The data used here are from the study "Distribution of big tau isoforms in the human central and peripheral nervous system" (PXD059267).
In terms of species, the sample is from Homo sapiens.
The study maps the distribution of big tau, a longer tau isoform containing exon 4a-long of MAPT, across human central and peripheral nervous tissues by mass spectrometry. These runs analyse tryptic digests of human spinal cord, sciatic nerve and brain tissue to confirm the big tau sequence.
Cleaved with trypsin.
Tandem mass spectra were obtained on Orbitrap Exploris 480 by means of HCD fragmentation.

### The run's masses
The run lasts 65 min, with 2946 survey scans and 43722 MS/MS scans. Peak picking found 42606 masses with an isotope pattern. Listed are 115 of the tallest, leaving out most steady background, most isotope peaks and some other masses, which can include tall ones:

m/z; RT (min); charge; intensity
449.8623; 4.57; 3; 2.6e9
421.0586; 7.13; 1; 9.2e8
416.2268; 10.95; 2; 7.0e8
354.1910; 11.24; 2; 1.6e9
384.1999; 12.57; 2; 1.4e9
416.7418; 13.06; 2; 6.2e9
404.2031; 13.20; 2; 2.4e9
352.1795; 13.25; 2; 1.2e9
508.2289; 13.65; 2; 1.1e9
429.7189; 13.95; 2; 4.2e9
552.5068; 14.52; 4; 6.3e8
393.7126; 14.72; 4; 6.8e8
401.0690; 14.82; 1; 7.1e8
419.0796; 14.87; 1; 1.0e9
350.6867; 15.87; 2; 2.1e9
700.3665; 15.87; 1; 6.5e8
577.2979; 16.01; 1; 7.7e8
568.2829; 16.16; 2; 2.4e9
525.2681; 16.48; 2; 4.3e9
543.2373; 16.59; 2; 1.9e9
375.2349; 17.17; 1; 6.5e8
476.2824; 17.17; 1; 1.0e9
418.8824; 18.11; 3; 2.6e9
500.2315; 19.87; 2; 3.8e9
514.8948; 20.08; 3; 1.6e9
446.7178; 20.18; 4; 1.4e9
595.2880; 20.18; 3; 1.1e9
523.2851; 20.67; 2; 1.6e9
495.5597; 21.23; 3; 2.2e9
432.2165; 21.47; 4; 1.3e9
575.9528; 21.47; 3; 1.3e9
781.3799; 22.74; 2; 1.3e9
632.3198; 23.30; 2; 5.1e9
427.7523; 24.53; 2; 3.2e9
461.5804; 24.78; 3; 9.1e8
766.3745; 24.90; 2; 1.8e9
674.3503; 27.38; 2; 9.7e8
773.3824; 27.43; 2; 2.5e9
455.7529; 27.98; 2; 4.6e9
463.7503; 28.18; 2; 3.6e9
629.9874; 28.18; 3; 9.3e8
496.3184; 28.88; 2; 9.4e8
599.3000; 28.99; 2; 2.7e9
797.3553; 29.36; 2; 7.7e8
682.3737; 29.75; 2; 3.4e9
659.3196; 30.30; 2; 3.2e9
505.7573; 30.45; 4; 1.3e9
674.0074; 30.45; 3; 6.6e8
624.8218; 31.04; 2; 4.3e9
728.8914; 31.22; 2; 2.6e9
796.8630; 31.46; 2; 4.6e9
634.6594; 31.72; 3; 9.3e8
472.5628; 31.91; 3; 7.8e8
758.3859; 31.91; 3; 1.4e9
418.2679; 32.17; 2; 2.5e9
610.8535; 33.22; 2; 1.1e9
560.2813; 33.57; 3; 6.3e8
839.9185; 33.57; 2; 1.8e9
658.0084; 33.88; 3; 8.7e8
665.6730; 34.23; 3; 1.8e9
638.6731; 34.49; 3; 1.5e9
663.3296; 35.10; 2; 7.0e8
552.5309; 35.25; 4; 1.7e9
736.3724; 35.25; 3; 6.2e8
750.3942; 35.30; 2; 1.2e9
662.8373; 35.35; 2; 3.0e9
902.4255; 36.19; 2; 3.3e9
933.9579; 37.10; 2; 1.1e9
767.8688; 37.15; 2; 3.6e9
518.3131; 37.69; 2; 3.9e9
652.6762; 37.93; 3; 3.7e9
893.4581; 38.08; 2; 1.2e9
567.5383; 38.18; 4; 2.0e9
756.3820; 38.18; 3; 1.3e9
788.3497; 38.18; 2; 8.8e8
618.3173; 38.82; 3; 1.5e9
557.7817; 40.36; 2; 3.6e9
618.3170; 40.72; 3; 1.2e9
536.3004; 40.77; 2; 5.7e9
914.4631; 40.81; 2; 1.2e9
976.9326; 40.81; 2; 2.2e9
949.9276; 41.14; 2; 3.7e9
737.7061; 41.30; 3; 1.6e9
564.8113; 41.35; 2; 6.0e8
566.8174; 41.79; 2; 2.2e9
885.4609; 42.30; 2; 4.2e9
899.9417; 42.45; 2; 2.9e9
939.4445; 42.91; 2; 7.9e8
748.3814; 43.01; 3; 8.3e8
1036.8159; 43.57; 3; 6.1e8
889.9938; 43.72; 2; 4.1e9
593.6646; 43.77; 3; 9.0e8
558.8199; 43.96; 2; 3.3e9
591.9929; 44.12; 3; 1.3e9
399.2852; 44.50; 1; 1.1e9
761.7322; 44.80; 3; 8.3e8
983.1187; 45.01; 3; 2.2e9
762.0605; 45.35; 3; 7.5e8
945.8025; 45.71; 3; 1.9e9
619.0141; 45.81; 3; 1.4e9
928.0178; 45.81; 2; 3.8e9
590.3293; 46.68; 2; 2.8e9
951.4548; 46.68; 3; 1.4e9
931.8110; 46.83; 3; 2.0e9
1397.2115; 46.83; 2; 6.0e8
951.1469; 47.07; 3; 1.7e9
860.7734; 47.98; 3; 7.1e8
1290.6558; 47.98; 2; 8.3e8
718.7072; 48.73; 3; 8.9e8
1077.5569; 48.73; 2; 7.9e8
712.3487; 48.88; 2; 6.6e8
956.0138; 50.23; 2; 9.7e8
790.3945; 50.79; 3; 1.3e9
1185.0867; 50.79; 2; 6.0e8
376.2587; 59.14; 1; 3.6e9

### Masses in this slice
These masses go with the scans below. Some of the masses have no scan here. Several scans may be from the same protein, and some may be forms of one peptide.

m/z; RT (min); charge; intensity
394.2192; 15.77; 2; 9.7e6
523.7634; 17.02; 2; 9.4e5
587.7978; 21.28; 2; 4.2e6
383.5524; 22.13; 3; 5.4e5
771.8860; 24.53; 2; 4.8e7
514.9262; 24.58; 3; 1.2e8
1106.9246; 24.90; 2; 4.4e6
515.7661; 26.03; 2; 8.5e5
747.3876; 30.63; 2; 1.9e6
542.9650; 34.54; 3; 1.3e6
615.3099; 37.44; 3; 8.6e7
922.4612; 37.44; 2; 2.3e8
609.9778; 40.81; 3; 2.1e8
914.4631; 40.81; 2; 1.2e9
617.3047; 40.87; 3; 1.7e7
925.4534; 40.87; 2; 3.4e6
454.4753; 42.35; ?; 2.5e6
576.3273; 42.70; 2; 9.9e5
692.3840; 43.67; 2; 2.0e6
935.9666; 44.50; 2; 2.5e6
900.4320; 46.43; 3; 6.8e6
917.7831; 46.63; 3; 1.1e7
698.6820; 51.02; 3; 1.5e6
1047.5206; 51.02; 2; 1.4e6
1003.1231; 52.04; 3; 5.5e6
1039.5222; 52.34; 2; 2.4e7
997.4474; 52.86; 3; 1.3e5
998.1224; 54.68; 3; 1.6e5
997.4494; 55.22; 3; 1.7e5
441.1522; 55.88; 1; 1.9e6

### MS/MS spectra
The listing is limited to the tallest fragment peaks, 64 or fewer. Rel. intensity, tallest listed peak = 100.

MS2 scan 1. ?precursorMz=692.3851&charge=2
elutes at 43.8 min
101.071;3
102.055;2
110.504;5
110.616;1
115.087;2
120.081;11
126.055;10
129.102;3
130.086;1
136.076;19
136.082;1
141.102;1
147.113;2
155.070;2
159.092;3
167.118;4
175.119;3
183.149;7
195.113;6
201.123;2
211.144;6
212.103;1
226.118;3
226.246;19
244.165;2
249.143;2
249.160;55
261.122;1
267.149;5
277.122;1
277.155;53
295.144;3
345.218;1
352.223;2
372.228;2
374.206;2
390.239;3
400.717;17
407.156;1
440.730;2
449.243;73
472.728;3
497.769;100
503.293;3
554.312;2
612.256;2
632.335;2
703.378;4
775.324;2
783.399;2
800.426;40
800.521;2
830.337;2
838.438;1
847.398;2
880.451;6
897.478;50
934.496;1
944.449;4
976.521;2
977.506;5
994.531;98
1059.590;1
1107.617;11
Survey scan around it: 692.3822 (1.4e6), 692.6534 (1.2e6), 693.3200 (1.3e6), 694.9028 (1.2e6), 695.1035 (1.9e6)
Peak annotations: {"175.119": "y1 +R", "503.293": "y4 +QLS", "632.335": "y5 +E", "703.378": "y6 +A", "800.426": "y7 +P", "400.717": "y7 2+", "897.478": "y8 +P", "449.243": "y8 2+", "994.531": "y9 +P", "497.769": "y9 2+", "1107.617": "y10 +L", "554.312": "y10 2+", "277.155": "b2 +YI", "390.239": "b3 +L", "783.399": "y7-NH3", "880.451": "y8-NH3", "440.730": "y8-NH3 2+", "976.521": "y9-H2O", "977.506": "y9-NH3", "372.228": "b3-H2O", "249.160": "a2", "167.118": "internal-PP-CO", "183.149": "internal-LP-CO", "195.113": "internal-PP", "201.123": "internal-LS", "211.144": "internal-LP", "101.071": "immonium Q", "102.055": "immonium E", "136.076": "immonium Y"}
First choice: YILPPPAEQLSR
Posterior probability: 0.99

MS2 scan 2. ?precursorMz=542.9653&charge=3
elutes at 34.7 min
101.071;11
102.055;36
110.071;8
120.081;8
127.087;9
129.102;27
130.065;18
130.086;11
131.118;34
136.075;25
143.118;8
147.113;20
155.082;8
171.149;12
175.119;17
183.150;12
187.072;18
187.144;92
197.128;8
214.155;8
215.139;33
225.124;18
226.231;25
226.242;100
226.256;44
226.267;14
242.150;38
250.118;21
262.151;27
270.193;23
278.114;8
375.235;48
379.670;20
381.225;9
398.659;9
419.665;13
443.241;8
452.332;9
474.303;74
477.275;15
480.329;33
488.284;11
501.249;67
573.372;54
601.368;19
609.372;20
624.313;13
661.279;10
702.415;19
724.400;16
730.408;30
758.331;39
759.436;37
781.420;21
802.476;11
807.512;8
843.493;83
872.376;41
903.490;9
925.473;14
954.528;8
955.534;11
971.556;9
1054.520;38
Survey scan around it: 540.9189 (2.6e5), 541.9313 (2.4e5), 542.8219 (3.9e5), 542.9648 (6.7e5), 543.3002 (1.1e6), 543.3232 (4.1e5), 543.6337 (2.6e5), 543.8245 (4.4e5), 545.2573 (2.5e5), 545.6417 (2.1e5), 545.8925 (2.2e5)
Peak annotations: {"175.119": "y1 +R", "262.151": "y2 +S", "375.235": "y3 +L", "474.303": "y4 +V", "573.372": "y5 +V", "702.415": "y6 +E", "759.436": "y7 +G", "903.490": "y9 +GS", "270.193": "b2 +RI", "480.329": "b4 +PI", "609.372": "b5 +E", "724.400": "b6 +D", "781.420": "b7 +G", "925.473": "b9 +SG", "1054.520": "b10 +E", "443.241": "y9-H2O 2+", "501.249": "y10-NH3 2+", "127.087": "b2-NH3 2+", "452.332": "a4", "102.055": "immonium E"}
First choice: RIPIEDGSGEVVLSR
Posterior probability: 0.99

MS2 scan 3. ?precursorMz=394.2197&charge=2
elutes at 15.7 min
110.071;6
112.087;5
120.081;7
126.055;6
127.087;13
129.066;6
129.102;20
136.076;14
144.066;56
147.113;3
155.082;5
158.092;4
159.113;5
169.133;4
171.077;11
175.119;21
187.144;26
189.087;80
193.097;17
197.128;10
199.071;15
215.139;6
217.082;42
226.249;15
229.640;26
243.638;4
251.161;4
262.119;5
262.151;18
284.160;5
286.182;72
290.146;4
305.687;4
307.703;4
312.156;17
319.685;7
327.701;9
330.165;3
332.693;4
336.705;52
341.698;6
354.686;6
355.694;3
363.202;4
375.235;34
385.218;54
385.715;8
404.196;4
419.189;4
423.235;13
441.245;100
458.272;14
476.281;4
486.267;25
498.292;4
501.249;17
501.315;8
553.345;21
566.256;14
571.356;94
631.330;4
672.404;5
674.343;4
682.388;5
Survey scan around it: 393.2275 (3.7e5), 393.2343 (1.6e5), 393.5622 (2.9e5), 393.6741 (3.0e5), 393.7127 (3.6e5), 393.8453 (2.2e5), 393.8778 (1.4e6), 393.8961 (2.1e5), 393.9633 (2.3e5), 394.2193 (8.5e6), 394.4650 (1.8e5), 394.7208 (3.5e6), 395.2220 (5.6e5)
Peak annotations: none
First choice: not identified

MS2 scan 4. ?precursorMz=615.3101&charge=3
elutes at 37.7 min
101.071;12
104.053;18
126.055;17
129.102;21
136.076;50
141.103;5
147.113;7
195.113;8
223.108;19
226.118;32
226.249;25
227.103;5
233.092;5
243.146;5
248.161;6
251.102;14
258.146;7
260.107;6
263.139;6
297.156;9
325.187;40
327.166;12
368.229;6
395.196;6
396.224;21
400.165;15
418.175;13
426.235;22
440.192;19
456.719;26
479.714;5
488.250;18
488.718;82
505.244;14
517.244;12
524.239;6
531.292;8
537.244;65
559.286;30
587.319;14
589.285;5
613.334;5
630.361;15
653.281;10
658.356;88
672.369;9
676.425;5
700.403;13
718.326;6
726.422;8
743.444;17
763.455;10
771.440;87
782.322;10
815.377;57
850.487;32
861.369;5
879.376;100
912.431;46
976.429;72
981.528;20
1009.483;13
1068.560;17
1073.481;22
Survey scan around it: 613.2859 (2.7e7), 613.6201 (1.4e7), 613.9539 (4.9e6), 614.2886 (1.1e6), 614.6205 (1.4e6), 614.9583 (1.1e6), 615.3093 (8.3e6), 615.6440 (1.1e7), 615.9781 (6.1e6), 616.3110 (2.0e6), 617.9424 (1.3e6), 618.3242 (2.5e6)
Peak annotations: {"147.113": "y1 +K", "248.161": "y2 +T", "395.196": "y3 +M(ox)", "524.239": "y4 +E", "653.281": "y5 +E", "782.322": "y6 +E", "879.376": "y7 +P", "440.192": "y7 2+", "976.429": "y8 +P", "488.718": "y8 2+", "1073.481": "y9 +P", "537.244": "y9 2+", "297.156": "b3 +APQ", "396.224": "b4 +V", "559.286": "b5 +Y", "658.356": "b6 +V", "771.440": "b7 +L", "129.102": "y1-H2O", "589.285": "y5-CH4SO", "718.326": "y6-CH4SO", "815.377": "y7-CH4SO", "861.369": "y7-H2O", "912.431": "y8-CH4SO", "456.719": "y8-CH4SO 2+", "479.714": "y8-H2O 2+", "1009.483": "y9-CH4SO", "505.244": "y9-CH4SO 2+", "850.487": "b8-H2O", "141.103": "a2", "368.229": "a4", "531.292": "a5", "630.361": "a6", "743.444": "a7", "195.113": "internal-PP", "226.118": "internal-PQ", "227.103": "internal-PE", "263.139": "internal-VY", "325.187": "internal-PQV", "488.250": "internal-PQVY", "587.319": "internal-PQVYV", "700.403": "internal-PQVYVL", "101.071": "immonium Q", "104.053": "immonium M", "136.076": "immonium Y"}
First choice: APQVYVLPPPEEEM(ox)TK
Posterior probability: 0.99

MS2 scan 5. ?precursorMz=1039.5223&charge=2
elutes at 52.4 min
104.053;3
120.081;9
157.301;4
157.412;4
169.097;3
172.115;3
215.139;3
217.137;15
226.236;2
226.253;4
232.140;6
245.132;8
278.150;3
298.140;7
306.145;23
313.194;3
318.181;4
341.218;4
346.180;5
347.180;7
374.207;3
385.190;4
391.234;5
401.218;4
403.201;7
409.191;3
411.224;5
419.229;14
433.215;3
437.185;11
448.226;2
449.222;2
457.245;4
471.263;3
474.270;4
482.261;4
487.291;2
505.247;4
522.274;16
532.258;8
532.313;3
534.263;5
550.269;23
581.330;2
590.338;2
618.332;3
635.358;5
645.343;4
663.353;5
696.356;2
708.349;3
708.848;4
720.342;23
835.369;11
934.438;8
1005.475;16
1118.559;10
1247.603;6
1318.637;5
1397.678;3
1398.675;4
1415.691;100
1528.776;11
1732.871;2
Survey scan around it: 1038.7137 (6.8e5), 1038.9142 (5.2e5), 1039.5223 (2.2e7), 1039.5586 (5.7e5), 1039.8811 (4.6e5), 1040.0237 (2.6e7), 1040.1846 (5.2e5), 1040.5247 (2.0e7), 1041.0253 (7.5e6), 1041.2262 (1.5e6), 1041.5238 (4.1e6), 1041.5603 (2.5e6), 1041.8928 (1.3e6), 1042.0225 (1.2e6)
Peak annotations: {"232.140": "y2 +GR", "433.215": "y4 +SN", "534.263": "y5 +T", "720.342": "y6 +W", "835.369": "y7 +D", "934.438": "y8 +V", "1005.475": "y9 +A", "1118.559": "y10 +I", "1247.603": "y11 +E", "1318.637": "y12 +A", "1415.691": "y13 +P", "708.349": "y13 2+", "1528.776": "y14 +L", "245.132": "b2 +MI", "346.180": "b3 +T", "403.201": "b4 +G", "550.269": "b5 +F", "663.353": "b6 +L", "1732.871": "b16", "1397.678": "y13-H2O", "1398.675": "y13-NH3", "385.190": "b4-H2O", "532.258": "b5-H2O", "645.343": "b6-H2O", "217.137": "a2", "318.181": "a3", "522.274": "a5", "635.358": "a6", "169.097": "internal-PA", "215.139": "internal-IT", "298.140": "internal-PAE", "306.145": "internal-TGF", "411.224": "internal-LPAE", "419.229": "internal-ITGF", "482.261": "internal-PAEIA", "581.330": "internal-PAEIAV", "104.053": "immonium M", "120.081": "immonium F", "708.848": "y13 2+ iso1"}
First choice: MITGFLPAEIAVDWTSNGR
Posterior probability: 0.99

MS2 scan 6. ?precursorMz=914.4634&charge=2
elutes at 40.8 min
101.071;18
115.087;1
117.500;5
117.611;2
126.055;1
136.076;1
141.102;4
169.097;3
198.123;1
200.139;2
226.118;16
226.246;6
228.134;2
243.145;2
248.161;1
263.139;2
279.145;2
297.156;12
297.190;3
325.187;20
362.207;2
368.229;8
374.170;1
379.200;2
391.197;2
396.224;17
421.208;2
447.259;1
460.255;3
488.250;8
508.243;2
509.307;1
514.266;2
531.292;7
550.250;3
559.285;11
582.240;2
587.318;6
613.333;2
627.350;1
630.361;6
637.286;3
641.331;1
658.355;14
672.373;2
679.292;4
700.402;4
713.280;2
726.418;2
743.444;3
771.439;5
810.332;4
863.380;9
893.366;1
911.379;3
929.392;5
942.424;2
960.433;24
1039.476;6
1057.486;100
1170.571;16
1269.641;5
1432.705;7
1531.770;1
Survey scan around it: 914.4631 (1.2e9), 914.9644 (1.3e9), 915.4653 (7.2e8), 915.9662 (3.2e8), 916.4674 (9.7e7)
Against scan 4, this peptide measures about 16.00 Da lighter. Shared peaks include scan 4's b3, b4, b5, b6, b7 and y2. Shifted by that mass: that scan's y3 to 379.200, y4 to 508.243, y5 to 637.286, y7 to 863.380, y8 to 960.433.
Peak annotations: {"248.161": "y2 +TK", "379.200": "y3 +M", "508.243": "y4 +E", "637.286": "y5 +E", "863.380": "y7 +PE", "960.433": "y8 +P", "1057.486": "y9 +P", "1170.571": "y10 +L", "1269.641": "y11 +V", "1432.705": "y12 +Y", "1531.770": "y13 +V", "169.097": "b2 +AP", "297.156": "b3 +Q", "396.224": "b4 +V", "559.285": "b5 +Y", "658.355": "b6 +V", "771.439": "b7 +L", "942.424": "y8-H2O", "1039.476": "y9-H2O", "279.145": "b3-H2O", "641.331": "b6-NH3", "141.102": "a2", "368.229": "a4", "531.292": "a5", "630.361": "a6", "743.444": "a7", "198.123": "internal-PQ-CO", "200.139": "internal-QV-CO", "226.118": "internal-PQ", "228.134": "internal-QV", "263.139": "internal-VY", "325.187": "internal-PQV", "362.207": "internal-VYV", "391.197": "internal-QVY", "421.208": "internal-PPPE", "488.250": "internal-PQVY", "550.250": "internal-PPPEE", "582.240": "internal-PPEEE", "587.318": "internal-PQVYV", "679.292": "internal-PPPEEE", "700.402": "internal-PQVYVL", "713.280": "internal-PPEEEM", "101.071": "immonium Q", "136.076": "immonium Y"}
First choice: APQVYVLPPPEEEMTK
Posterior probability: 0.99

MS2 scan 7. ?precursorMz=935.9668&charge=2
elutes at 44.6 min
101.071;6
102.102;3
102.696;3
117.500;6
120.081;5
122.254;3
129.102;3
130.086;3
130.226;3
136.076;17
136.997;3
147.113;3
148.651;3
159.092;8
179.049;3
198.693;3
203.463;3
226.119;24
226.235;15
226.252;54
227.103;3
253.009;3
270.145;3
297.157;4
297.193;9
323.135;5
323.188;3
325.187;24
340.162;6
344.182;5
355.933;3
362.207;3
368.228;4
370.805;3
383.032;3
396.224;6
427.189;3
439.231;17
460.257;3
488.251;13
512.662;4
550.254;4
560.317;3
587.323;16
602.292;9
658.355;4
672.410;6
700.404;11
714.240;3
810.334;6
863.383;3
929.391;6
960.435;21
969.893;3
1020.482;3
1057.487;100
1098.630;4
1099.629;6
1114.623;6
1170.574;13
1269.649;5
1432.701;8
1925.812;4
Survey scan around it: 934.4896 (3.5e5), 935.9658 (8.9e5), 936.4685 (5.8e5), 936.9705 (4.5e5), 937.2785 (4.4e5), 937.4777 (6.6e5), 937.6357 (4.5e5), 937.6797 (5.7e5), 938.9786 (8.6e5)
Against scan 6, the neutral mass is about 43.01 Da heavier. The peaks in common include scan 6's y7, y8, y9, y10, y11 and y12. Moved by the same mass: scan 6's b3 to 340.162, b4 to 439.231, b5 to 602.292.
Peak annotations: {"147.113": "y1 +K", "863.383": "y7", "960.435": "y8 +P", "1057.487": "y9 +P", "1170.574": "y10 +L", "1269.649": "y11 +V", "1432.701": "y12 +Y", "340.162": "b3 +(carb)-APQ", "439.231": "b4 +V", "602.292": "b5 +Y", "129.102": "y1-H2O", "130.086": "y1-NH3", "323.135": "b3-NH3", "325.187": "internal-PQV", "362.207": "internal-VYV", "488.251": "internal-PQVY", "550.254": "internal-PPPEE", "587.323": "internal-PQVYV", "700.404": "internal-PQVYVL", "101.071": "immonium Q", "136.076": "immonium Y"}
First choice: (carb)-APQVYVLPPPEEEMTK
Posterior probability: 0.85

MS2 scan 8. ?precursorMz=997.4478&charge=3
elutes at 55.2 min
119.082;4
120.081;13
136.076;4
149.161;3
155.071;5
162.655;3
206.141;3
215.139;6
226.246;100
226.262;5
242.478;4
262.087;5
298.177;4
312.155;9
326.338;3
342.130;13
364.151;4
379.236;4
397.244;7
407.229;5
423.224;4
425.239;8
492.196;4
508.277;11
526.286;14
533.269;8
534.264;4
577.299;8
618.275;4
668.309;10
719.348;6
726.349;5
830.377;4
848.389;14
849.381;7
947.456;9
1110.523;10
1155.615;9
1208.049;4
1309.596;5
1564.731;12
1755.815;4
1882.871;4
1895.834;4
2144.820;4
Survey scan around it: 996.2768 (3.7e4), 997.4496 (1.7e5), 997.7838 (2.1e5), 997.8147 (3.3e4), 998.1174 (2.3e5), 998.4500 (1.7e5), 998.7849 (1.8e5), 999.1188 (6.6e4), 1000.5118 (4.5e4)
Peak annotations: {"533.269": "y5", "719.348": "y6 +W", "848.389": "y7 +E", "947.456": "y8 +V", "1110.523": "y9 +Y", "1564.731": "y13", "312.155": "b3 +(pyro)-QVT", "425.239": "b4 +L", "526.286": "b5 +T", "830.377": "y7-H2O", "407.229": "b4-H2O", "508.277": "b5-H2O", "668.309": "b6-H2O", "397.244": "a4", "342.130": "internal-PED", "364.151": "internal-TDF", "492.196": "internal-TC(cam)MV", "618.275": "internal-PEDIY", "120.081": "immonium F", "136.076": "immonium Y"}
First choice: (pyro)-QVTLTC(cam)MVTDFM(ox)PEDIYVEWTNNGK
Posterior probability: 0.70
Next best: (pyro)-QVTLTC(cam)M(ox)VTDFMPEDIYVEWTNNGK, 0.20
The doubt is over which residue is modified.

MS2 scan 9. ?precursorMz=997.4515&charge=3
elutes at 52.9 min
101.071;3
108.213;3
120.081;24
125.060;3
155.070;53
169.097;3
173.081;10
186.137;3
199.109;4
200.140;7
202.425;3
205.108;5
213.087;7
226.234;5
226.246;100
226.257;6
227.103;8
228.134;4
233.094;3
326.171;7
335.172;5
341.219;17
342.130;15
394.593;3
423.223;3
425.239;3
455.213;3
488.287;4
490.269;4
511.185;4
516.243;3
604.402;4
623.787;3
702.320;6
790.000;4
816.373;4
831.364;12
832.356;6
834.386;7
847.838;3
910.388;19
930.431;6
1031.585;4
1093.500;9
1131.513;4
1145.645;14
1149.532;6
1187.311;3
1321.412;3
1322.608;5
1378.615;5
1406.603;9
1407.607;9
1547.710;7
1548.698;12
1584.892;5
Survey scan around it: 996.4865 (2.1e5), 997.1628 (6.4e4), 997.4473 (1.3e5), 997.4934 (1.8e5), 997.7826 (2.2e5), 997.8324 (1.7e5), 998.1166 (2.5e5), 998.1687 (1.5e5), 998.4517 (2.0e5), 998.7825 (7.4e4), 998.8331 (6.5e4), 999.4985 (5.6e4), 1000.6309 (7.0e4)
Peak annotations: {"516.243": "y5", "702.320": "y6 +W", "831.364": "y7 +E", "930.431": "y8 +V", "1093.500": "y9 +Y", "1547.710": "y13", "228.134": "b2 +QV", "834.386": "b7", "1149.532": "b10 +VTD", "425.239": "b4-NH3", "816.373": "b7-H2O", "1131.513": "b10-H2O", "101.071": "a1", "200.140": "a2", "342.130": "internal-PED", "455.213": "internal-PEDI", "511.185": "internal-TDFM(ox)", "120.081": "immonium F"}
First choice: QVTLTC(cam)MVTDFM(ox)PEDIYVEWTN(-nh3)NGK
Posterior probability: 0.15
Next best: QVTLTC(cam)MVTDFM(ox)PEDIYVEWTNN(-nh3)GK, 0.15
The doubt is over which residue is modified.

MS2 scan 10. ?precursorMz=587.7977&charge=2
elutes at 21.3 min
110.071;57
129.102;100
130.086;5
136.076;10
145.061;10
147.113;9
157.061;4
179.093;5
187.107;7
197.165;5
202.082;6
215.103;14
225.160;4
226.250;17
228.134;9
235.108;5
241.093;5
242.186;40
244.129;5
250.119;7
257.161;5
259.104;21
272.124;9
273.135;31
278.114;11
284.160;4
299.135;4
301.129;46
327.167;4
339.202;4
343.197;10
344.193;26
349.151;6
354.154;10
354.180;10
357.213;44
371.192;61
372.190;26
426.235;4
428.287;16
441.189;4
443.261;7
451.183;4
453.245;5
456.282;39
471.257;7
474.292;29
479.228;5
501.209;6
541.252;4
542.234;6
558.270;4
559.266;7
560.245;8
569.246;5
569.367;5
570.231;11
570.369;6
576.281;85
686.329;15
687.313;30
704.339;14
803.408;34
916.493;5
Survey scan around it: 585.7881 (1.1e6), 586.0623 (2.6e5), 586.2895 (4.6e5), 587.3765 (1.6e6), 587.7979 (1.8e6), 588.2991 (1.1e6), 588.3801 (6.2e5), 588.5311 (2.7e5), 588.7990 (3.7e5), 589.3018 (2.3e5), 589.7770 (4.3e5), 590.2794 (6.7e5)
Peak annotations: {"147.113": "y1 +K", "479.228": "y5", "576.281": "y6 +P", "704.339": "y7 +Q", "803.408": "y8 +V", "916.493": "y9 +L", "145.061": "b2 +SG", "202.082": "b3 +G", "259.104": "b4 +G", "372.190": "b5 +L", "471.257": "b6 +V", "129.102": "y1-H2O", "130.086": "y1-NH3", "558.270": "y6-H2O", "686.329": "y7-H2O", "687.313": "y7-NH3", "241.093": "b4-H2O", "354.180": "b5-H2O", "453.245": "b6-H2O", "344.193": "a5", "443.261": "a6", "228.134": "internal-GGL", "299.135": "internal-PGGS"}
First choice: SGGGLVQPGGSMK
Posterior probability: 0.99

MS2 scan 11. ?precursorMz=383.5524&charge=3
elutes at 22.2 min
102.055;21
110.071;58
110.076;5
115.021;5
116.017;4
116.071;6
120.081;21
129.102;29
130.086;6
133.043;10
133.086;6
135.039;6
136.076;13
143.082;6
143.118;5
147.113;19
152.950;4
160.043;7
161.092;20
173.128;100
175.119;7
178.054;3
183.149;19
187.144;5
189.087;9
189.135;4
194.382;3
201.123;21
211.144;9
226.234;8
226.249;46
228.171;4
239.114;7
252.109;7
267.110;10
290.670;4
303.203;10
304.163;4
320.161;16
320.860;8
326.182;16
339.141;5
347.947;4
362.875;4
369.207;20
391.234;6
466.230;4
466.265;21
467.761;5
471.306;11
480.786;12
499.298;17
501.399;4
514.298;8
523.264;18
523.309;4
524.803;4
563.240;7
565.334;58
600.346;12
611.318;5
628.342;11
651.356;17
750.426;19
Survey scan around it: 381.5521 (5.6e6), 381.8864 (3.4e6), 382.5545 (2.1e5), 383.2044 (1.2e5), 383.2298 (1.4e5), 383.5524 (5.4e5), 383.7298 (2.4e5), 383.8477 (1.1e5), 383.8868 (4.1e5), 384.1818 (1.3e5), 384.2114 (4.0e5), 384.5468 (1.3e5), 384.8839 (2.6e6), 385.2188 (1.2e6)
Peak annotations: {"175.119": "y1 +R", "523.264": "y4 +SFN", "651.356": "y5 +K", "326.182": "y5 2+", "750.426": "y6 +V", "480.786": "y8 2+ +PI", "320.860": "y8 3+", "189.087": "b2 +TS", "161.092": "a2", "120.081": "immonium F"}
First choice: TSPIVKSFNR
Posterior probability: 0.80

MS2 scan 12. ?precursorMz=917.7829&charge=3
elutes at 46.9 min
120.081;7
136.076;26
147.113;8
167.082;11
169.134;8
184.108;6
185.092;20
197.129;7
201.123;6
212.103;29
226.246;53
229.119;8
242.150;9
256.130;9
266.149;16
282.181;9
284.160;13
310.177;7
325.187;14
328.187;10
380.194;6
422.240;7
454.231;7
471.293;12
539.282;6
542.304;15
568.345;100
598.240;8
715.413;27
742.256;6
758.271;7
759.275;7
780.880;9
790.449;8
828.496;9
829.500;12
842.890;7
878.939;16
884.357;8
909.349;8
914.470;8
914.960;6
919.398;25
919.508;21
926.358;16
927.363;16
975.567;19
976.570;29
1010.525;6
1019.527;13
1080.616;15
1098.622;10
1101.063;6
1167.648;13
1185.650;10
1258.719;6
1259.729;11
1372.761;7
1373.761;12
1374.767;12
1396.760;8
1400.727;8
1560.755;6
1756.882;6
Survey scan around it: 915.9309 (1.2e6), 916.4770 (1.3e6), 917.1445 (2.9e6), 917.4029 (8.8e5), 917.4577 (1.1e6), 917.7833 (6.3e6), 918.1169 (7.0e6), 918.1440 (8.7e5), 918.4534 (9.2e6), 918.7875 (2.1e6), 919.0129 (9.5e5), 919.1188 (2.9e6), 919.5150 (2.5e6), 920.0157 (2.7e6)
Peak annotations: {"147.113": "y1 +K", "471.293": "y4 +PNI", "568.345": "y5 +P", "715.413": "y6 +F", "828.496": "y7 +I", "975.567": "y8 +F", "1258.719": "y11 +PSV", "1372.761": "y13 +GG", "598.240": "b4", "758.271": "b5 +C(cam)", "926.358": "b7 +PA", "212.103": "internal-GGP", "266.149": "internal-PAP", "284.160": "internal-PSV", "325.187": "internal-PNL", "380.194": "internal-PAPN", "422.240": "internal-PPNI", "454.231": "internal-PNLE", "120.081": "immonium F", "927.363": "b7 iso1"}
First choice: (carb)-EC(cam)HKC(cam)PAPNLEGGPSVFIFPPNIK
Posterior probability: 0.20
Next best: EC(cam)HK(carb)C(cam)PAPNLEGGPSVFIFPPNIK, 0.20
The doubt is over which residue is modified.

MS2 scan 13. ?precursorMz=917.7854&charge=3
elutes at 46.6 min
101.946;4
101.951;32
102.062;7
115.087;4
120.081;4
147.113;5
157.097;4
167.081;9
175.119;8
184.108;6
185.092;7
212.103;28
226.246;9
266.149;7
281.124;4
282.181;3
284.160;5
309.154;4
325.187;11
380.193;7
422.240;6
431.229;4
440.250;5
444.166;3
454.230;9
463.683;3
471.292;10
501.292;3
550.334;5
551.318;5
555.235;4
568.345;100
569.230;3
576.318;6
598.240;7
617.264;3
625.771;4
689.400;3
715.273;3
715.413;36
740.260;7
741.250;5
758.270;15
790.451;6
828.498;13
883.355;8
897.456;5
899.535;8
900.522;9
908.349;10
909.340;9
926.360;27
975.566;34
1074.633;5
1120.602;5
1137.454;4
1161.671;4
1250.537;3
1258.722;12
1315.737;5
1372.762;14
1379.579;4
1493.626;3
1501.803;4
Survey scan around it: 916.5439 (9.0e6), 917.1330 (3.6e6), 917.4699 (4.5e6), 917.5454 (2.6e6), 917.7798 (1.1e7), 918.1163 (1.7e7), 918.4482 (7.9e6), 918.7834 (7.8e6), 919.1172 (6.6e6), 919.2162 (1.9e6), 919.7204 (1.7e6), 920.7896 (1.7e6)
Peak annotations: {"147.113": "y1 +K", "471.292": "y4 +PNI", "568.345": "y5 +P", "715.413": "y6 +F", "828.498": "y7 +I", "975.566": "y8 +F", "1074.633": "y9 +V", "1161.671": "y10 +S", "1258.722": "y11 +P", "1315.737": "y12 +G", "1372.762": "y13 +G", "1501.803": "y14 +E", "598.240": "b4", "758.270": "b5 +C(cam)", "926.360": "b7 +PA", "463.683": "b7 2+", "1137.454": "b9 +PN", "569.230": "b9 2+", "1250.537": "b10 +L", "625.771": "b10 2+", "1379.579": "b11 +E", "1493.626": "b13 +GG", "551.318": "y5-NH3", "740.260": "b5-H2O", "741.250": "b5-NH3", "908.349": "b7-H2O", "909.340": "b7-NH3", "617.264": "b10-NH3 2+", "157.097": "internal-PS-CO", "167.081": "internal-PS-H2O", "184.108": "internal-PN-CO", "185.092": "internal-PS", "212.103": "internal-PN", "266.149": "internal-PAP", "284.160": "internal-PSV", "309.154": "internal-PPN", "325.187": "internal-PNL", "380.193": "internal-PAPN", "422.240": "internal-PPNI", "431.229": "internal-PSVF", "454.230": "internal-PNLE", "120.081": "immonium F"}
First choice: EC(cam)HK(carb)C(cam)PAPNLEGGPSVFIFPPNIK
Posterior probability: 0.80
Next best: (carb)-EC(cam)HKC(cam)PAPNLEGGPSVFIFPPNIK, 0.10
The doubt is over which residue is modified.

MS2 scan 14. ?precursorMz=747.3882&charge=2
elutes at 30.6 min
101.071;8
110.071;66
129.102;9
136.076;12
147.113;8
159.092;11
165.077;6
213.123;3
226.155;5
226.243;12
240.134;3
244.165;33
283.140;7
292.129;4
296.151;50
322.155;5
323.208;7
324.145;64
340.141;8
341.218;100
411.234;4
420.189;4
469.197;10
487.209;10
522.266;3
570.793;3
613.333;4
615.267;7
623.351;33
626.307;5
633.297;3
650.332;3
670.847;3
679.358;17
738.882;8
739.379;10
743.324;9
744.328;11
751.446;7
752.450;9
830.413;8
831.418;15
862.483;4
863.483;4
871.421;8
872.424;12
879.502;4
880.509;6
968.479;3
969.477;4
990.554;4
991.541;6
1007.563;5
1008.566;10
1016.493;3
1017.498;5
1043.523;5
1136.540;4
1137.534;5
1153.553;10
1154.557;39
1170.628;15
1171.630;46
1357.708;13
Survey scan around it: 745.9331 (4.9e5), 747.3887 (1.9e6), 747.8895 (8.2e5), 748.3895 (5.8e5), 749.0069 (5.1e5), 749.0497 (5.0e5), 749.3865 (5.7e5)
Peak annotations: {"147.113": "y1 +K", "244.165": "y2 +P", "341.218": "y3 +P", "623.351": "y6 +PGQ", "751.446": "y7 +K", "879.502": "y8 +Q", "1007.563": "y9 +Q", "1170.628": "y10 +Y", "324.145": "b2 +HW", "487.209": "b3 +Y", "615.267": "b4 +Q", "743.324": "b5 +Q", "871.421": "b6 +K", "968.479": "b7 +P", "1153.553": "b9 +GQ", "129.102": "y1-H2O", "226.155": "y2-H2O", "323.208": "y3-H2O", "862.483": "y8-NH3", "469.197": "b3-H2O", "296.151": "a2", "283.140": "internal-PGQ", "292.129": "internal-YQ", "411.234": "internal-QKPG", "420.189": "internal-YQQ", "101.071": "immonium Q", "110.071": "immonium H", "136.076": "immonium Y", "159.092": "immonium W", "863.483": "y8-NH3 iso1", "969.477": "b7 iso1"}
First choice: HWYQQKPGQPPK
Posterior probability: 0.99

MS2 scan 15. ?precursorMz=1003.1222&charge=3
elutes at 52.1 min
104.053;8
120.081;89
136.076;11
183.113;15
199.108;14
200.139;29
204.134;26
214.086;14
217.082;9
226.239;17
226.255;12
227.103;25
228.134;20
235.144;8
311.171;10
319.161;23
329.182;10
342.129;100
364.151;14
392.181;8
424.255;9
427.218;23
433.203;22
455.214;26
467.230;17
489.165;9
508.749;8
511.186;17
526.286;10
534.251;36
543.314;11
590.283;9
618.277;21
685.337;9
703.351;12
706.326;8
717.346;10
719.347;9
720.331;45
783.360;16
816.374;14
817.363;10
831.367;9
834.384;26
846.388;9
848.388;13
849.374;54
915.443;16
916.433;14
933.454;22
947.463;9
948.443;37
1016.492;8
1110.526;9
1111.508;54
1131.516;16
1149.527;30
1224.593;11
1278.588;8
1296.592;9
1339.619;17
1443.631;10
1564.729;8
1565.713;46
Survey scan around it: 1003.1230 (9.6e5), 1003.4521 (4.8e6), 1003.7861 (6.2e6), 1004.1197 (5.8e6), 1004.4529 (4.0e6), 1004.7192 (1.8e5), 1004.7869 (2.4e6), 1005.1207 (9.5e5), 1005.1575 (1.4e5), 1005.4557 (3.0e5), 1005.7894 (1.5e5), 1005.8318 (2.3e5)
Peak annotations: {"204.134": "y2 +GK", "719.347": "y6", "848.388": "y7 +E", "947.463": "y8 +V", "1110.526": "y9 +Y", "1564.729": "y13", "228.134": "b2 +QV", "329.182": "b3 +T", "543.314": "b5 +LT", "703.351": "b6 +C(cam)", "834.384": "b7 +M", "933.454": "b8 +V", "1149.527": "b10 +TD", "1296.592": "b11 +F", "1443.631": "b12 +M(ox)", "831.367": "y7-NH3", "311.171": "b3-H2O", "424.255": "b4-H2O", "526.286": "b5-NH3", "685.337": "b6-H2O", "816.374": "b7-H2O", "817.363": "b7-NH3", "915.443": "b8-H2O", "916.433": "b8-NH3", "1016.492": "b9-H2O", "1131.516": "b10-H2O", "1278.588": "b11-H2O", "200.139": "a2", "342.129": "internal-PED", "364.151": "internal-TDF", "392.181": "internal-DIY", "455.214": "internal-PEDI", "489.165": "internal-M(ox)PED", "511.186": "internal-TDFM(ox)", "618.277": "internal-PEDIY", "717.346": "internal-PEDIYV", "104.053": "immonium M", "120.081": "immonium F", "136.076": "immonium Y"}
First choice: QVTLTC(cam)MVTDFM(ox)PEDIYVEWTNNGK
Posterior probability: 0.99

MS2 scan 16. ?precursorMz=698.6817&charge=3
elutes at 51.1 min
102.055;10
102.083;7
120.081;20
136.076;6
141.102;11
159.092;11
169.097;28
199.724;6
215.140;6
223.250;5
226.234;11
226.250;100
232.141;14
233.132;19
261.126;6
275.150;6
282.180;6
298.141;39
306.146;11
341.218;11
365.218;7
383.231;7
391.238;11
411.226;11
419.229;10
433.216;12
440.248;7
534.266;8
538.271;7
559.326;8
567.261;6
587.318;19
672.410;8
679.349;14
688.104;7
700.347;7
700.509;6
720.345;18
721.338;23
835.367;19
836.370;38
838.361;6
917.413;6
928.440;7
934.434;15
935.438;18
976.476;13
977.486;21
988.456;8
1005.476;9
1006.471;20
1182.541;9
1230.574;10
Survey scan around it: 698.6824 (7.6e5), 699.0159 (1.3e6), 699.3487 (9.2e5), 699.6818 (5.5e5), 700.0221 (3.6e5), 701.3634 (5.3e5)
Against scan 5, the neutral mass is about 15.99 Da heavier. Shared peaks include scan 5's y2, y4, y5, y6, y7, y8 and y9. Moved by the same mass: that scan's b2 to 261.126, b6 to 679.349.
Peak annotations: {"232.141": "y2 +GR", "433.216": "y4 +SN", "534.266": "y5 +T", "720.345": "y6 +W", "835.367": "y7 +D", "934.434": "y8 +V", "1005.476": "y9 +A", "261.126": "b2 +M(ox)I", "679.349": "b6", "976.476": "b9 +PAE", "917.413": "y8-NH3", "988.456": "y9-NH3", "1230.574": "y11-NH3", "233.132": "a2", "282.180": "internal-LPA", "298.141": "internal-PAE", "306.146": "internal-TGF", "411.226": "internal-LPAE", "419.229": "internal-ITGF", "102.055": "immonium E", "120.081": "immonium F", "159.092": "immonium W"}
First choice: M(ox)ITGFLPAEIAVDWTSNGR
Posterior probability: 0.99

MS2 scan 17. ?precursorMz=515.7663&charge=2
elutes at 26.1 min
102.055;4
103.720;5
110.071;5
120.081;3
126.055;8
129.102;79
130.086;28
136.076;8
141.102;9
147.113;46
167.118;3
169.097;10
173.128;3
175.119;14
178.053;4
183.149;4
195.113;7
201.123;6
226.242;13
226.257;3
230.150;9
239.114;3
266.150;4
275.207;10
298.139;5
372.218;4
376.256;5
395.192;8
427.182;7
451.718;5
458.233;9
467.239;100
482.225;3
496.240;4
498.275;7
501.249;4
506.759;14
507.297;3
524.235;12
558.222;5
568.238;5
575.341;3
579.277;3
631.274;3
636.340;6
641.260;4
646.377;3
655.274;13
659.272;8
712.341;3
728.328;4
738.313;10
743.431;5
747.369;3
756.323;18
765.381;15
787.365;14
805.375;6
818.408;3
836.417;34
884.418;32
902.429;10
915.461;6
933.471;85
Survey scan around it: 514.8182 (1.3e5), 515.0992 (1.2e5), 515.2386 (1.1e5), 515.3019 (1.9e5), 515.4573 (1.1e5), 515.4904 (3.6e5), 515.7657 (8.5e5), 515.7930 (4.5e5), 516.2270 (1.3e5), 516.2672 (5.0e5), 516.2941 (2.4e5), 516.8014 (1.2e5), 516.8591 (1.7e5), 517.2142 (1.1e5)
Peak annotations: {"147.113": "y1 +K", "275.207": "y2 +K", "376.256": "y3 +T", "507.297": "y4 +M", "636.340": "y5 +E", "765.381": "y6 +E", "836.417": "y7 +A", "933.471": "y8 +P", "467.239": "y8 2+", "195.113": "b2 +PP", "266.150": "b3 +A", "395.192": "b4 +E", "524.235": "b5 +E", "655.274": "b6 +M", "756.323": "b7 +T", "884.418": "b8 +K", "129.102": "y1-H2O", "130.086": "y1-NH3", "747.369": "y6-H2O", "818.408": "y7-H2O", "915.461": "y8-H2O", "458.233": "y8-H2O 2+", "738.313": "b7-H2O", "167.118": "a2", "496.240": "a5", "728.328": "a7", "506.759": "prec-H2O 2+", "141.102": "internal-PA-CO", "169.097": "internal-PA", "230.150": "internal-TK", "298.139": "internal-PAE", "427.182": "internal-PAEE", "558.222": "internal-PAEEM", "659.272": "internal-PAEEMT", "102.055": "immonium E"}
First choice: PPAEEMTKK
Posterior probability: 0.99

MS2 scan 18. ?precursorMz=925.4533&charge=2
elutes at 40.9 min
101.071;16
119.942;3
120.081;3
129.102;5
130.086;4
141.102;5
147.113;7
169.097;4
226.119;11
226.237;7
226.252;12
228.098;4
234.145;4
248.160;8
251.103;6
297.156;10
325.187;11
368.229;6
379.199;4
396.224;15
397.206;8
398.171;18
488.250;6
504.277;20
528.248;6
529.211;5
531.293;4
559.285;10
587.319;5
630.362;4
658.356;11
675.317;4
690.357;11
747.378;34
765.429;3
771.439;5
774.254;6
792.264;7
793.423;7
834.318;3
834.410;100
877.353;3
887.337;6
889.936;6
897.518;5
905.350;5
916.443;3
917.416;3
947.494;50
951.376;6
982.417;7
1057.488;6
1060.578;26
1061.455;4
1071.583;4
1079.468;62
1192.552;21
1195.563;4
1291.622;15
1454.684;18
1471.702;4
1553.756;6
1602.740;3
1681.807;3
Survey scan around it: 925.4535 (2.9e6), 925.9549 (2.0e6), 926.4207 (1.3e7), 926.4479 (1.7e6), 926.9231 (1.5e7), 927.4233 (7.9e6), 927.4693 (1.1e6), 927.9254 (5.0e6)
Relative to scan 6, the neutral mass is about 21.98 Da heavier. Recurring here: scan 6's b2, b3, b4, b5, b6, b7, y2 and y3. Shifted by that mass: that scan's y8 to 982.417, y9 to 1079.468, y10 to 1192.552, y11 to 1291.622, y12 to 1454.684.
Peak annotations: {"147.113": "y1 +K", "248.160": "y2 +T", "379.199": "y3 +M", "982.417": "y8", "1079.468": "y9 +P", "1192.552": "y10 +L", "1291.622": "y11 +V", "1454.684": "y12 +Y", "1553.756": "y13 +V", "1681.807": "y14 +Q", "889.936": "y15 2+ +P", "169.097": "b2 +AP", "297.156": "b3 +Q", "396.224": "b4 +V", "559.285": "b5 +Y", "658.356": "b6 +V", "771.439": "b7 +L", "1471.702": "b13", "1602.740": "b14 +M", "129.102": "y1-H2O", "130.086": "y1-NH3", "1061.455": "y9-H2O", "141.102": "a2", "368.229": "a4", "531.293": "a5", "630.362": "a6", "916.443": "prec-H2O 2+", "325.187": "internal-PQV", "488.250": "internal-PQVY", "587.319": "internal-PQVYV", "101.071": "immonium Q"}
First choice: APQVYVLPPPEEEMTK, carrying a sodium ion in place of a proton (+21.982 Da) at an undetermined site
Posterior probability: 0.90

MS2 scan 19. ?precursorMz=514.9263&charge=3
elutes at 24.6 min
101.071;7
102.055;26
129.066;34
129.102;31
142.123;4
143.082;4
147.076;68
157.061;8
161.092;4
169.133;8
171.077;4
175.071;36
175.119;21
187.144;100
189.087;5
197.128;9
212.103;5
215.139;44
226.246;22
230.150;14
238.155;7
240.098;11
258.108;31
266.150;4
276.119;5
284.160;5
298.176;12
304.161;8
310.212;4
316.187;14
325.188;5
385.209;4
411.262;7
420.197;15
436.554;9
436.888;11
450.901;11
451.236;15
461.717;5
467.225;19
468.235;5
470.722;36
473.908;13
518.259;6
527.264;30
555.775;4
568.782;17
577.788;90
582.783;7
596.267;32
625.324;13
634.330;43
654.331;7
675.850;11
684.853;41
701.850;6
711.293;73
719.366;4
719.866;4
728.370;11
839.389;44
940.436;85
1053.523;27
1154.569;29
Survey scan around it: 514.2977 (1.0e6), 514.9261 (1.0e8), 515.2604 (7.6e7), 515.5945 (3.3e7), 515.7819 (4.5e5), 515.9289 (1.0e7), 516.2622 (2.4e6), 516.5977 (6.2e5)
Peak annotations: {"175.119": "y1 +R", "304.161": "y2 +E", "467.225": "y3 +Y", "596.267": "y4 +E", "711.293": "y5 +D", "839.389": "y6 +K", "420.197": "y6 2+", "940.436": "y7 +T", "470.722": "y7 2+", "1053.523": "y8 +L", "527.264": "y8 2+", "1154.569": "y9 +T", "577.788": "y9 2+", "634.330": "y10 2+ +L", "684.853": "y11 2+ +T", "728.370": "y12 2+ +S", "175.071": "b2 +SS", "276.119": "b3 +T", "461.717": "y7-H2O 2+", "518.259": "y8-H2O 2+", "568.782": "y9-H2O 2+", "625.324": "y10-H2O 2+", "675.850": "y11-H2O 2+", "719.366": "y12-H2O 2+", "157.061": "b2-H2O", "258.108": "b3-H2O", "147.076": "a2", "161.092": "internal-ST-CO", "171.077": "internal-ST-H2O", "187.144": "internal-TL-CO", "189.087": "internal-ST", "197.128": "internal-TL-H2O", "215.139": "internal-TL", "230.150": "internal-TK", "298.176": "internal-TLT-H2O", "316.187": "internal-TLT", "102.055": "immonium E", "719.866": "y12-H2O 2+ iso1"}
First choice: SSTLTLTKDEYER
Posterior probability: 0.99

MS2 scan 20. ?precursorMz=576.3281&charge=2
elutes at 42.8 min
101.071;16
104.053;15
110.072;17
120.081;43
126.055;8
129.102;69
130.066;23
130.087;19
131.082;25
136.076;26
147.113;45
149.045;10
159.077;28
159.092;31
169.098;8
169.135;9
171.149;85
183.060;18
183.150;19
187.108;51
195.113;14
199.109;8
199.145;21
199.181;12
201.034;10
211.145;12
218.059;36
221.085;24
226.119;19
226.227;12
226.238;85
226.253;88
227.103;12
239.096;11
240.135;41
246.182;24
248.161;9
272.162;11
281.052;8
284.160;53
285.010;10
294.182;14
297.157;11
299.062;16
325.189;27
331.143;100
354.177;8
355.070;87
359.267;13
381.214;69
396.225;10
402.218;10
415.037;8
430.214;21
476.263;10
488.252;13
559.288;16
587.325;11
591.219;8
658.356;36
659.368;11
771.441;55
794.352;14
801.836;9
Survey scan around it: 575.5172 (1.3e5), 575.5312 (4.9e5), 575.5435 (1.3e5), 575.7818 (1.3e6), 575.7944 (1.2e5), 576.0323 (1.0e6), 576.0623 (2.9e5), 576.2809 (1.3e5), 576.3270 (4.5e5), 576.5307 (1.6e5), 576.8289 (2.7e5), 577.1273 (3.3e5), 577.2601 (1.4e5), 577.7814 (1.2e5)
Peak annotations: {"187.108": "y2 +PA", "284.160": "y3 +P", "381.214": "y4 +P", "169.098": "b2 +AP", "297.157": "b3 +Q", "396.225": "b4 +V", "559.288": "b5 +Y", "658.356": "b6 +V", "771.441": "b7 +L", "325.189": "internal-PQV", "488.252": "internal-PQVY", "101.071": "immonium Q", "136.076": "immonium Y"}
First choice: APQVYVLPPPA
Posterior probability: 0.99

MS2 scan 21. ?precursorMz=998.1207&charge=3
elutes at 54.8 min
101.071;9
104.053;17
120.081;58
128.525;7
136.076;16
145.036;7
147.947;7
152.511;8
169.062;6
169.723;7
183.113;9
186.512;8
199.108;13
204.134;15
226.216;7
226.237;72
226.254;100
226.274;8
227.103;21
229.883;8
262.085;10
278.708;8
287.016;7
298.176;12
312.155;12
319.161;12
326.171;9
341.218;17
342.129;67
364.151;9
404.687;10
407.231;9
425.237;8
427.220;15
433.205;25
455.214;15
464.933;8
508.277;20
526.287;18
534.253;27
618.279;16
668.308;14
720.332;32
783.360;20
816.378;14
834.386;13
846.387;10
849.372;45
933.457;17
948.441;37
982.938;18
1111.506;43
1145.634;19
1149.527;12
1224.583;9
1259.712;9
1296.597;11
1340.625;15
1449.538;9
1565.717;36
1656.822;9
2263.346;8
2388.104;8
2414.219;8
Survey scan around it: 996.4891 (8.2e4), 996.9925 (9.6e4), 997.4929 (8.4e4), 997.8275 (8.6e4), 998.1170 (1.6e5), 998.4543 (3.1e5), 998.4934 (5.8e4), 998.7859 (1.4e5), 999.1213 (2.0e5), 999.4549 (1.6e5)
Compared with scan 15, the neutral mass is about 15.00 Da lighter. The peaks in common include that scan's b7, b8, b10, b11 and y2.
Peak annotations: {"204.134": "y2 +GK", "319.161": "y3 +N(deam)", "433.205": "y4 +N", "534.253": "y5 +T", "720.332": "y6 +W", "849.372": "y7 +E", "948.441": "y8 +V", "1111.506": "y9 +Y", "1224.583": "y10 +I", "1565.717": "y13 +PED", "783.360": "y13 2+", "834.386": "b7", "933.457": "b8 +V", "1149.527": "b10 +TD", "1296.597": "b11 +F", "312.155": "b3-NH3", "425.237": "b4-NH3", "526.287": "b5-NH3", "816.378": "b7-H2O", "101.071": "a1", "199.108": "internal-PE-CO", "227.103": "internal-PE", "262.085": "internal-TC(cam)", "342.129": "internal-PED", "364.151": "internal-TDF", "455.214": "internal-PEDI", "618.279": "internal-PEDIY", "104.053": "immonium M", "120.081": "immonium F", "136.076": "immonium Y"}
First choice: QVTLTC(cam)MVTDFMPEDIYVEWTNN(deam)GK
Posterior probability: 0.98

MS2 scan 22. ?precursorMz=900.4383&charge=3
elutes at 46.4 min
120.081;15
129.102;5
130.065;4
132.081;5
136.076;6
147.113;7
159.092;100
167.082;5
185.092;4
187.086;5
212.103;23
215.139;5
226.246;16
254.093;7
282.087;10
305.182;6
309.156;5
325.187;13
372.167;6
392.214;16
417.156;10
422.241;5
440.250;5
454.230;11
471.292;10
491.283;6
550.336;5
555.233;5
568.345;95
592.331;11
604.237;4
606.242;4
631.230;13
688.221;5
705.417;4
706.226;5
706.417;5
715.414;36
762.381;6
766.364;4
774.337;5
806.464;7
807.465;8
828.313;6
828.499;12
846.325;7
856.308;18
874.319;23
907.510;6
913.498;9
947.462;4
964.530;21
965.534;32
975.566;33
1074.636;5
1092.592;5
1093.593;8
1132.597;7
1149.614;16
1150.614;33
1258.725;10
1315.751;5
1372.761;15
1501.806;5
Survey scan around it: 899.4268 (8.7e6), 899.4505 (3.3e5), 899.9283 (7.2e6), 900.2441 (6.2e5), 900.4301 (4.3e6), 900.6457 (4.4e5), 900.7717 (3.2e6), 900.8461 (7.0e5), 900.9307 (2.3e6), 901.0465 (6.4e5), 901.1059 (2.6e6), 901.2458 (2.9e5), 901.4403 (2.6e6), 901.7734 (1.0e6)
Peak annotations: {"147.113": "y1 +K", "471.292": "y4 +PNI", "568.345": "y5 +P", "715.414": "y6 +F", "828.499": "y7 +I", "975.566": "y8 +F", "1074.636": "y9 +V", "1258.725": "y11 +PS", "1315.751": "y12 +G", "1372.761": "y13 +G", "1501.806": "y14 +E", "913.498": "y17 2+ +PNL", "555.233": "b4", "706.226": "b5 +C(triox)", "874.319": "b7 +PA", "129.102": "y1-H2O", "688.221": "b5-H2O", "856.308": "b7-H2O", "846.325": "a7", "212.103": "internal-GGP", "309.156": "internal-PPN", "325.187": "internal-PNL", "417.156": "internal-HKC(triox)", "422.241": "internal-PPNI", "454.230": "internal-PNLE", "120.081": "immonium F"}
First choice: EC(cam)HKC(triox)PAPNLEGGPSVFIFPPNIK
Posterior probability: 0.90

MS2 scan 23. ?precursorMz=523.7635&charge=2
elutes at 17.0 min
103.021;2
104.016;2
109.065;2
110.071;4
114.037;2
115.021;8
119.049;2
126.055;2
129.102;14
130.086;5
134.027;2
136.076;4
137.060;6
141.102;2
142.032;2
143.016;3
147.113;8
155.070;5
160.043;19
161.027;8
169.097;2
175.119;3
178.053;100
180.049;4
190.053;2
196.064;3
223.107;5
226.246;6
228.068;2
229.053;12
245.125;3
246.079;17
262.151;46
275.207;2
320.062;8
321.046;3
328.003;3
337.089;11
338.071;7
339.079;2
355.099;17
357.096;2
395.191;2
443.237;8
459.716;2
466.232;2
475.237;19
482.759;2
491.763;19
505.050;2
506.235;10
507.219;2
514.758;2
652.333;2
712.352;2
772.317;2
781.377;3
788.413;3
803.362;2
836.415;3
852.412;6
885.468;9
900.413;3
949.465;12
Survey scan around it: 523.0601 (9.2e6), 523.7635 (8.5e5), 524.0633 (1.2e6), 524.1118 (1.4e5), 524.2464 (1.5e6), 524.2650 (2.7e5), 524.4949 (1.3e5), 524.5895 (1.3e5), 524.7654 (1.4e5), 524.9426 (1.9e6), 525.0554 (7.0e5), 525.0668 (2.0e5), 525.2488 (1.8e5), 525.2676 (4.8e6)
Against scan 17, this peptide measures about 15.99 Da heavier. Shared peaks include that scan's b4, y1 and y2. Moved by the same mass: scan 17's b7 to 772.317, b8 to 900.413, y5 to 652.333, y6 to 781.377, y7 to 852.412.
Peak annotations: {"147.113": "y1 +K", "275.207": "y2 +K", "262.151": "y4 2+ +M(ox)T", "652.333": "y5 +E", "781.377": "y6 +E", "852.412": "y7 +A", "949.465": "y8 +P", "475.237": "y8 2+", "395.191": "b4", "772.317": "b7 +EM(ox)T", "900.413": "b8 +K", "129.102": "y1-H2O", "130.086": "y1-NH3", "788.413": "y7-CH4SO", "885.468": "y8-CH4SO", "443.237": "y8-CH4SO 2+", "466.232": "y8-H2O 2+", "836.415": "b8-CH4SO", "491.763": "prec-CH4SO 2+", "514.758": "prec-H2O 2+"}
First choice: PPAEEM(ox)TKK
Posterior probability: 0.99

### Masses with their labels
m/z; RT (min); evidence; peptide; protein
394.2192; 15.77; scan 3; unknown; -
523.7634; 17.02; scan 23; PPAEEM(ox)TKK; -
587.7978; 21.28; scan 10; SGGGLVQPGGSMK; -
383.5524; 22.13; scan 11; TSPIVKSFNR (uncertain); -
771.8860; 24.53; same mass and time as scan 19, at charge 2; SSTLTLTKDEYER; -
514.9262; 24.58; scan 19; SSTLTLTKDEYER; -
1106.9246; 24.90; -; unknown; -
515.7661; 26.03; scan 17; PPAEEMTKK; -
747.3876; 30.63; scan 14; HWYQQKPGQPPK; -
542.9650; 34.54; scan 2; RIPIEDGSGEVVLSR; C3
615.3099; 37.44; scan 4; APQVYVLPPPEEEM(ox)TK; -
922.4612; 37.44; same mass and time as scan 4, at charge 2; APQVYVLPPPEEEM(ox)TK; -
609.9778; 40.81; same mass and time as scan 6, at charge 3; APQVYVLPPPEEEMTK; -
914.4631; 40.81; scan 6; APQVYVLPPPEEEMTK; -
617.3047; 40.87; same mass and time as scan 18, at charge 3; APQVYVLPPPEEEMTK with a sodium ion in place of a proton (+21.982 Da) (unlocalised); -
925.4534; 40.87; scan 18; APQVYVLPPPEEEMTK + a sodium ion in place of a proton (+21.982 Da) (site open); -
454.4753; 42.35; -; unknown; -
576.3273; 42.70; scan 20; APQVYVLPPPA; -
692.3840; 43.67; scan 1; YILPPPAEQLSR; -
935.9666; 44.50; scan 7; (carb)-APQVYVLPPPEEEMTK; -
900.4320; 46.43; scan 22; EC(cam)HKC(triox)PAPNLEGGPSVFIFPPNIK; -
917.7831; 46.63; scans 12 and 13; EC(cam)HK(carb)C(cam)PAPNLEGGPSVFIFPPNIK (site uncertain); -
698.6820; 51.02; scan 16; M(ox)ITGFLPAEIAVDWTSNGR; -
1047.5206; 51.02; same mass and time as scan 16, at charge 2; M(ox)ITGFLPAEIAVDWTSNGR; -
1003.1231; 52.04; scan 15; QVTLTC(cam)MVTDFM(ox)PEDIYVEWTNNGK; -
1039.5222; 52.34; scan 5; MITGFLPAEIAVDWTSNGR; -
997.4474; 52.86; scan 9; QVTLTC(cam)MVTDFM(ox)PEDIYVEWTN(-nh3)NGK (only a guess); -
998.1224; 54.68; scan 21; QVTLTC(cam)MVTDFMPEDIYVEWTNN(deam)GK; -
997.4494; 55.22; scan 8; (pyro)-QVTLTC(cam)MVTDFM(ox)PEDIYVEWTNNGK (site uncertain); -
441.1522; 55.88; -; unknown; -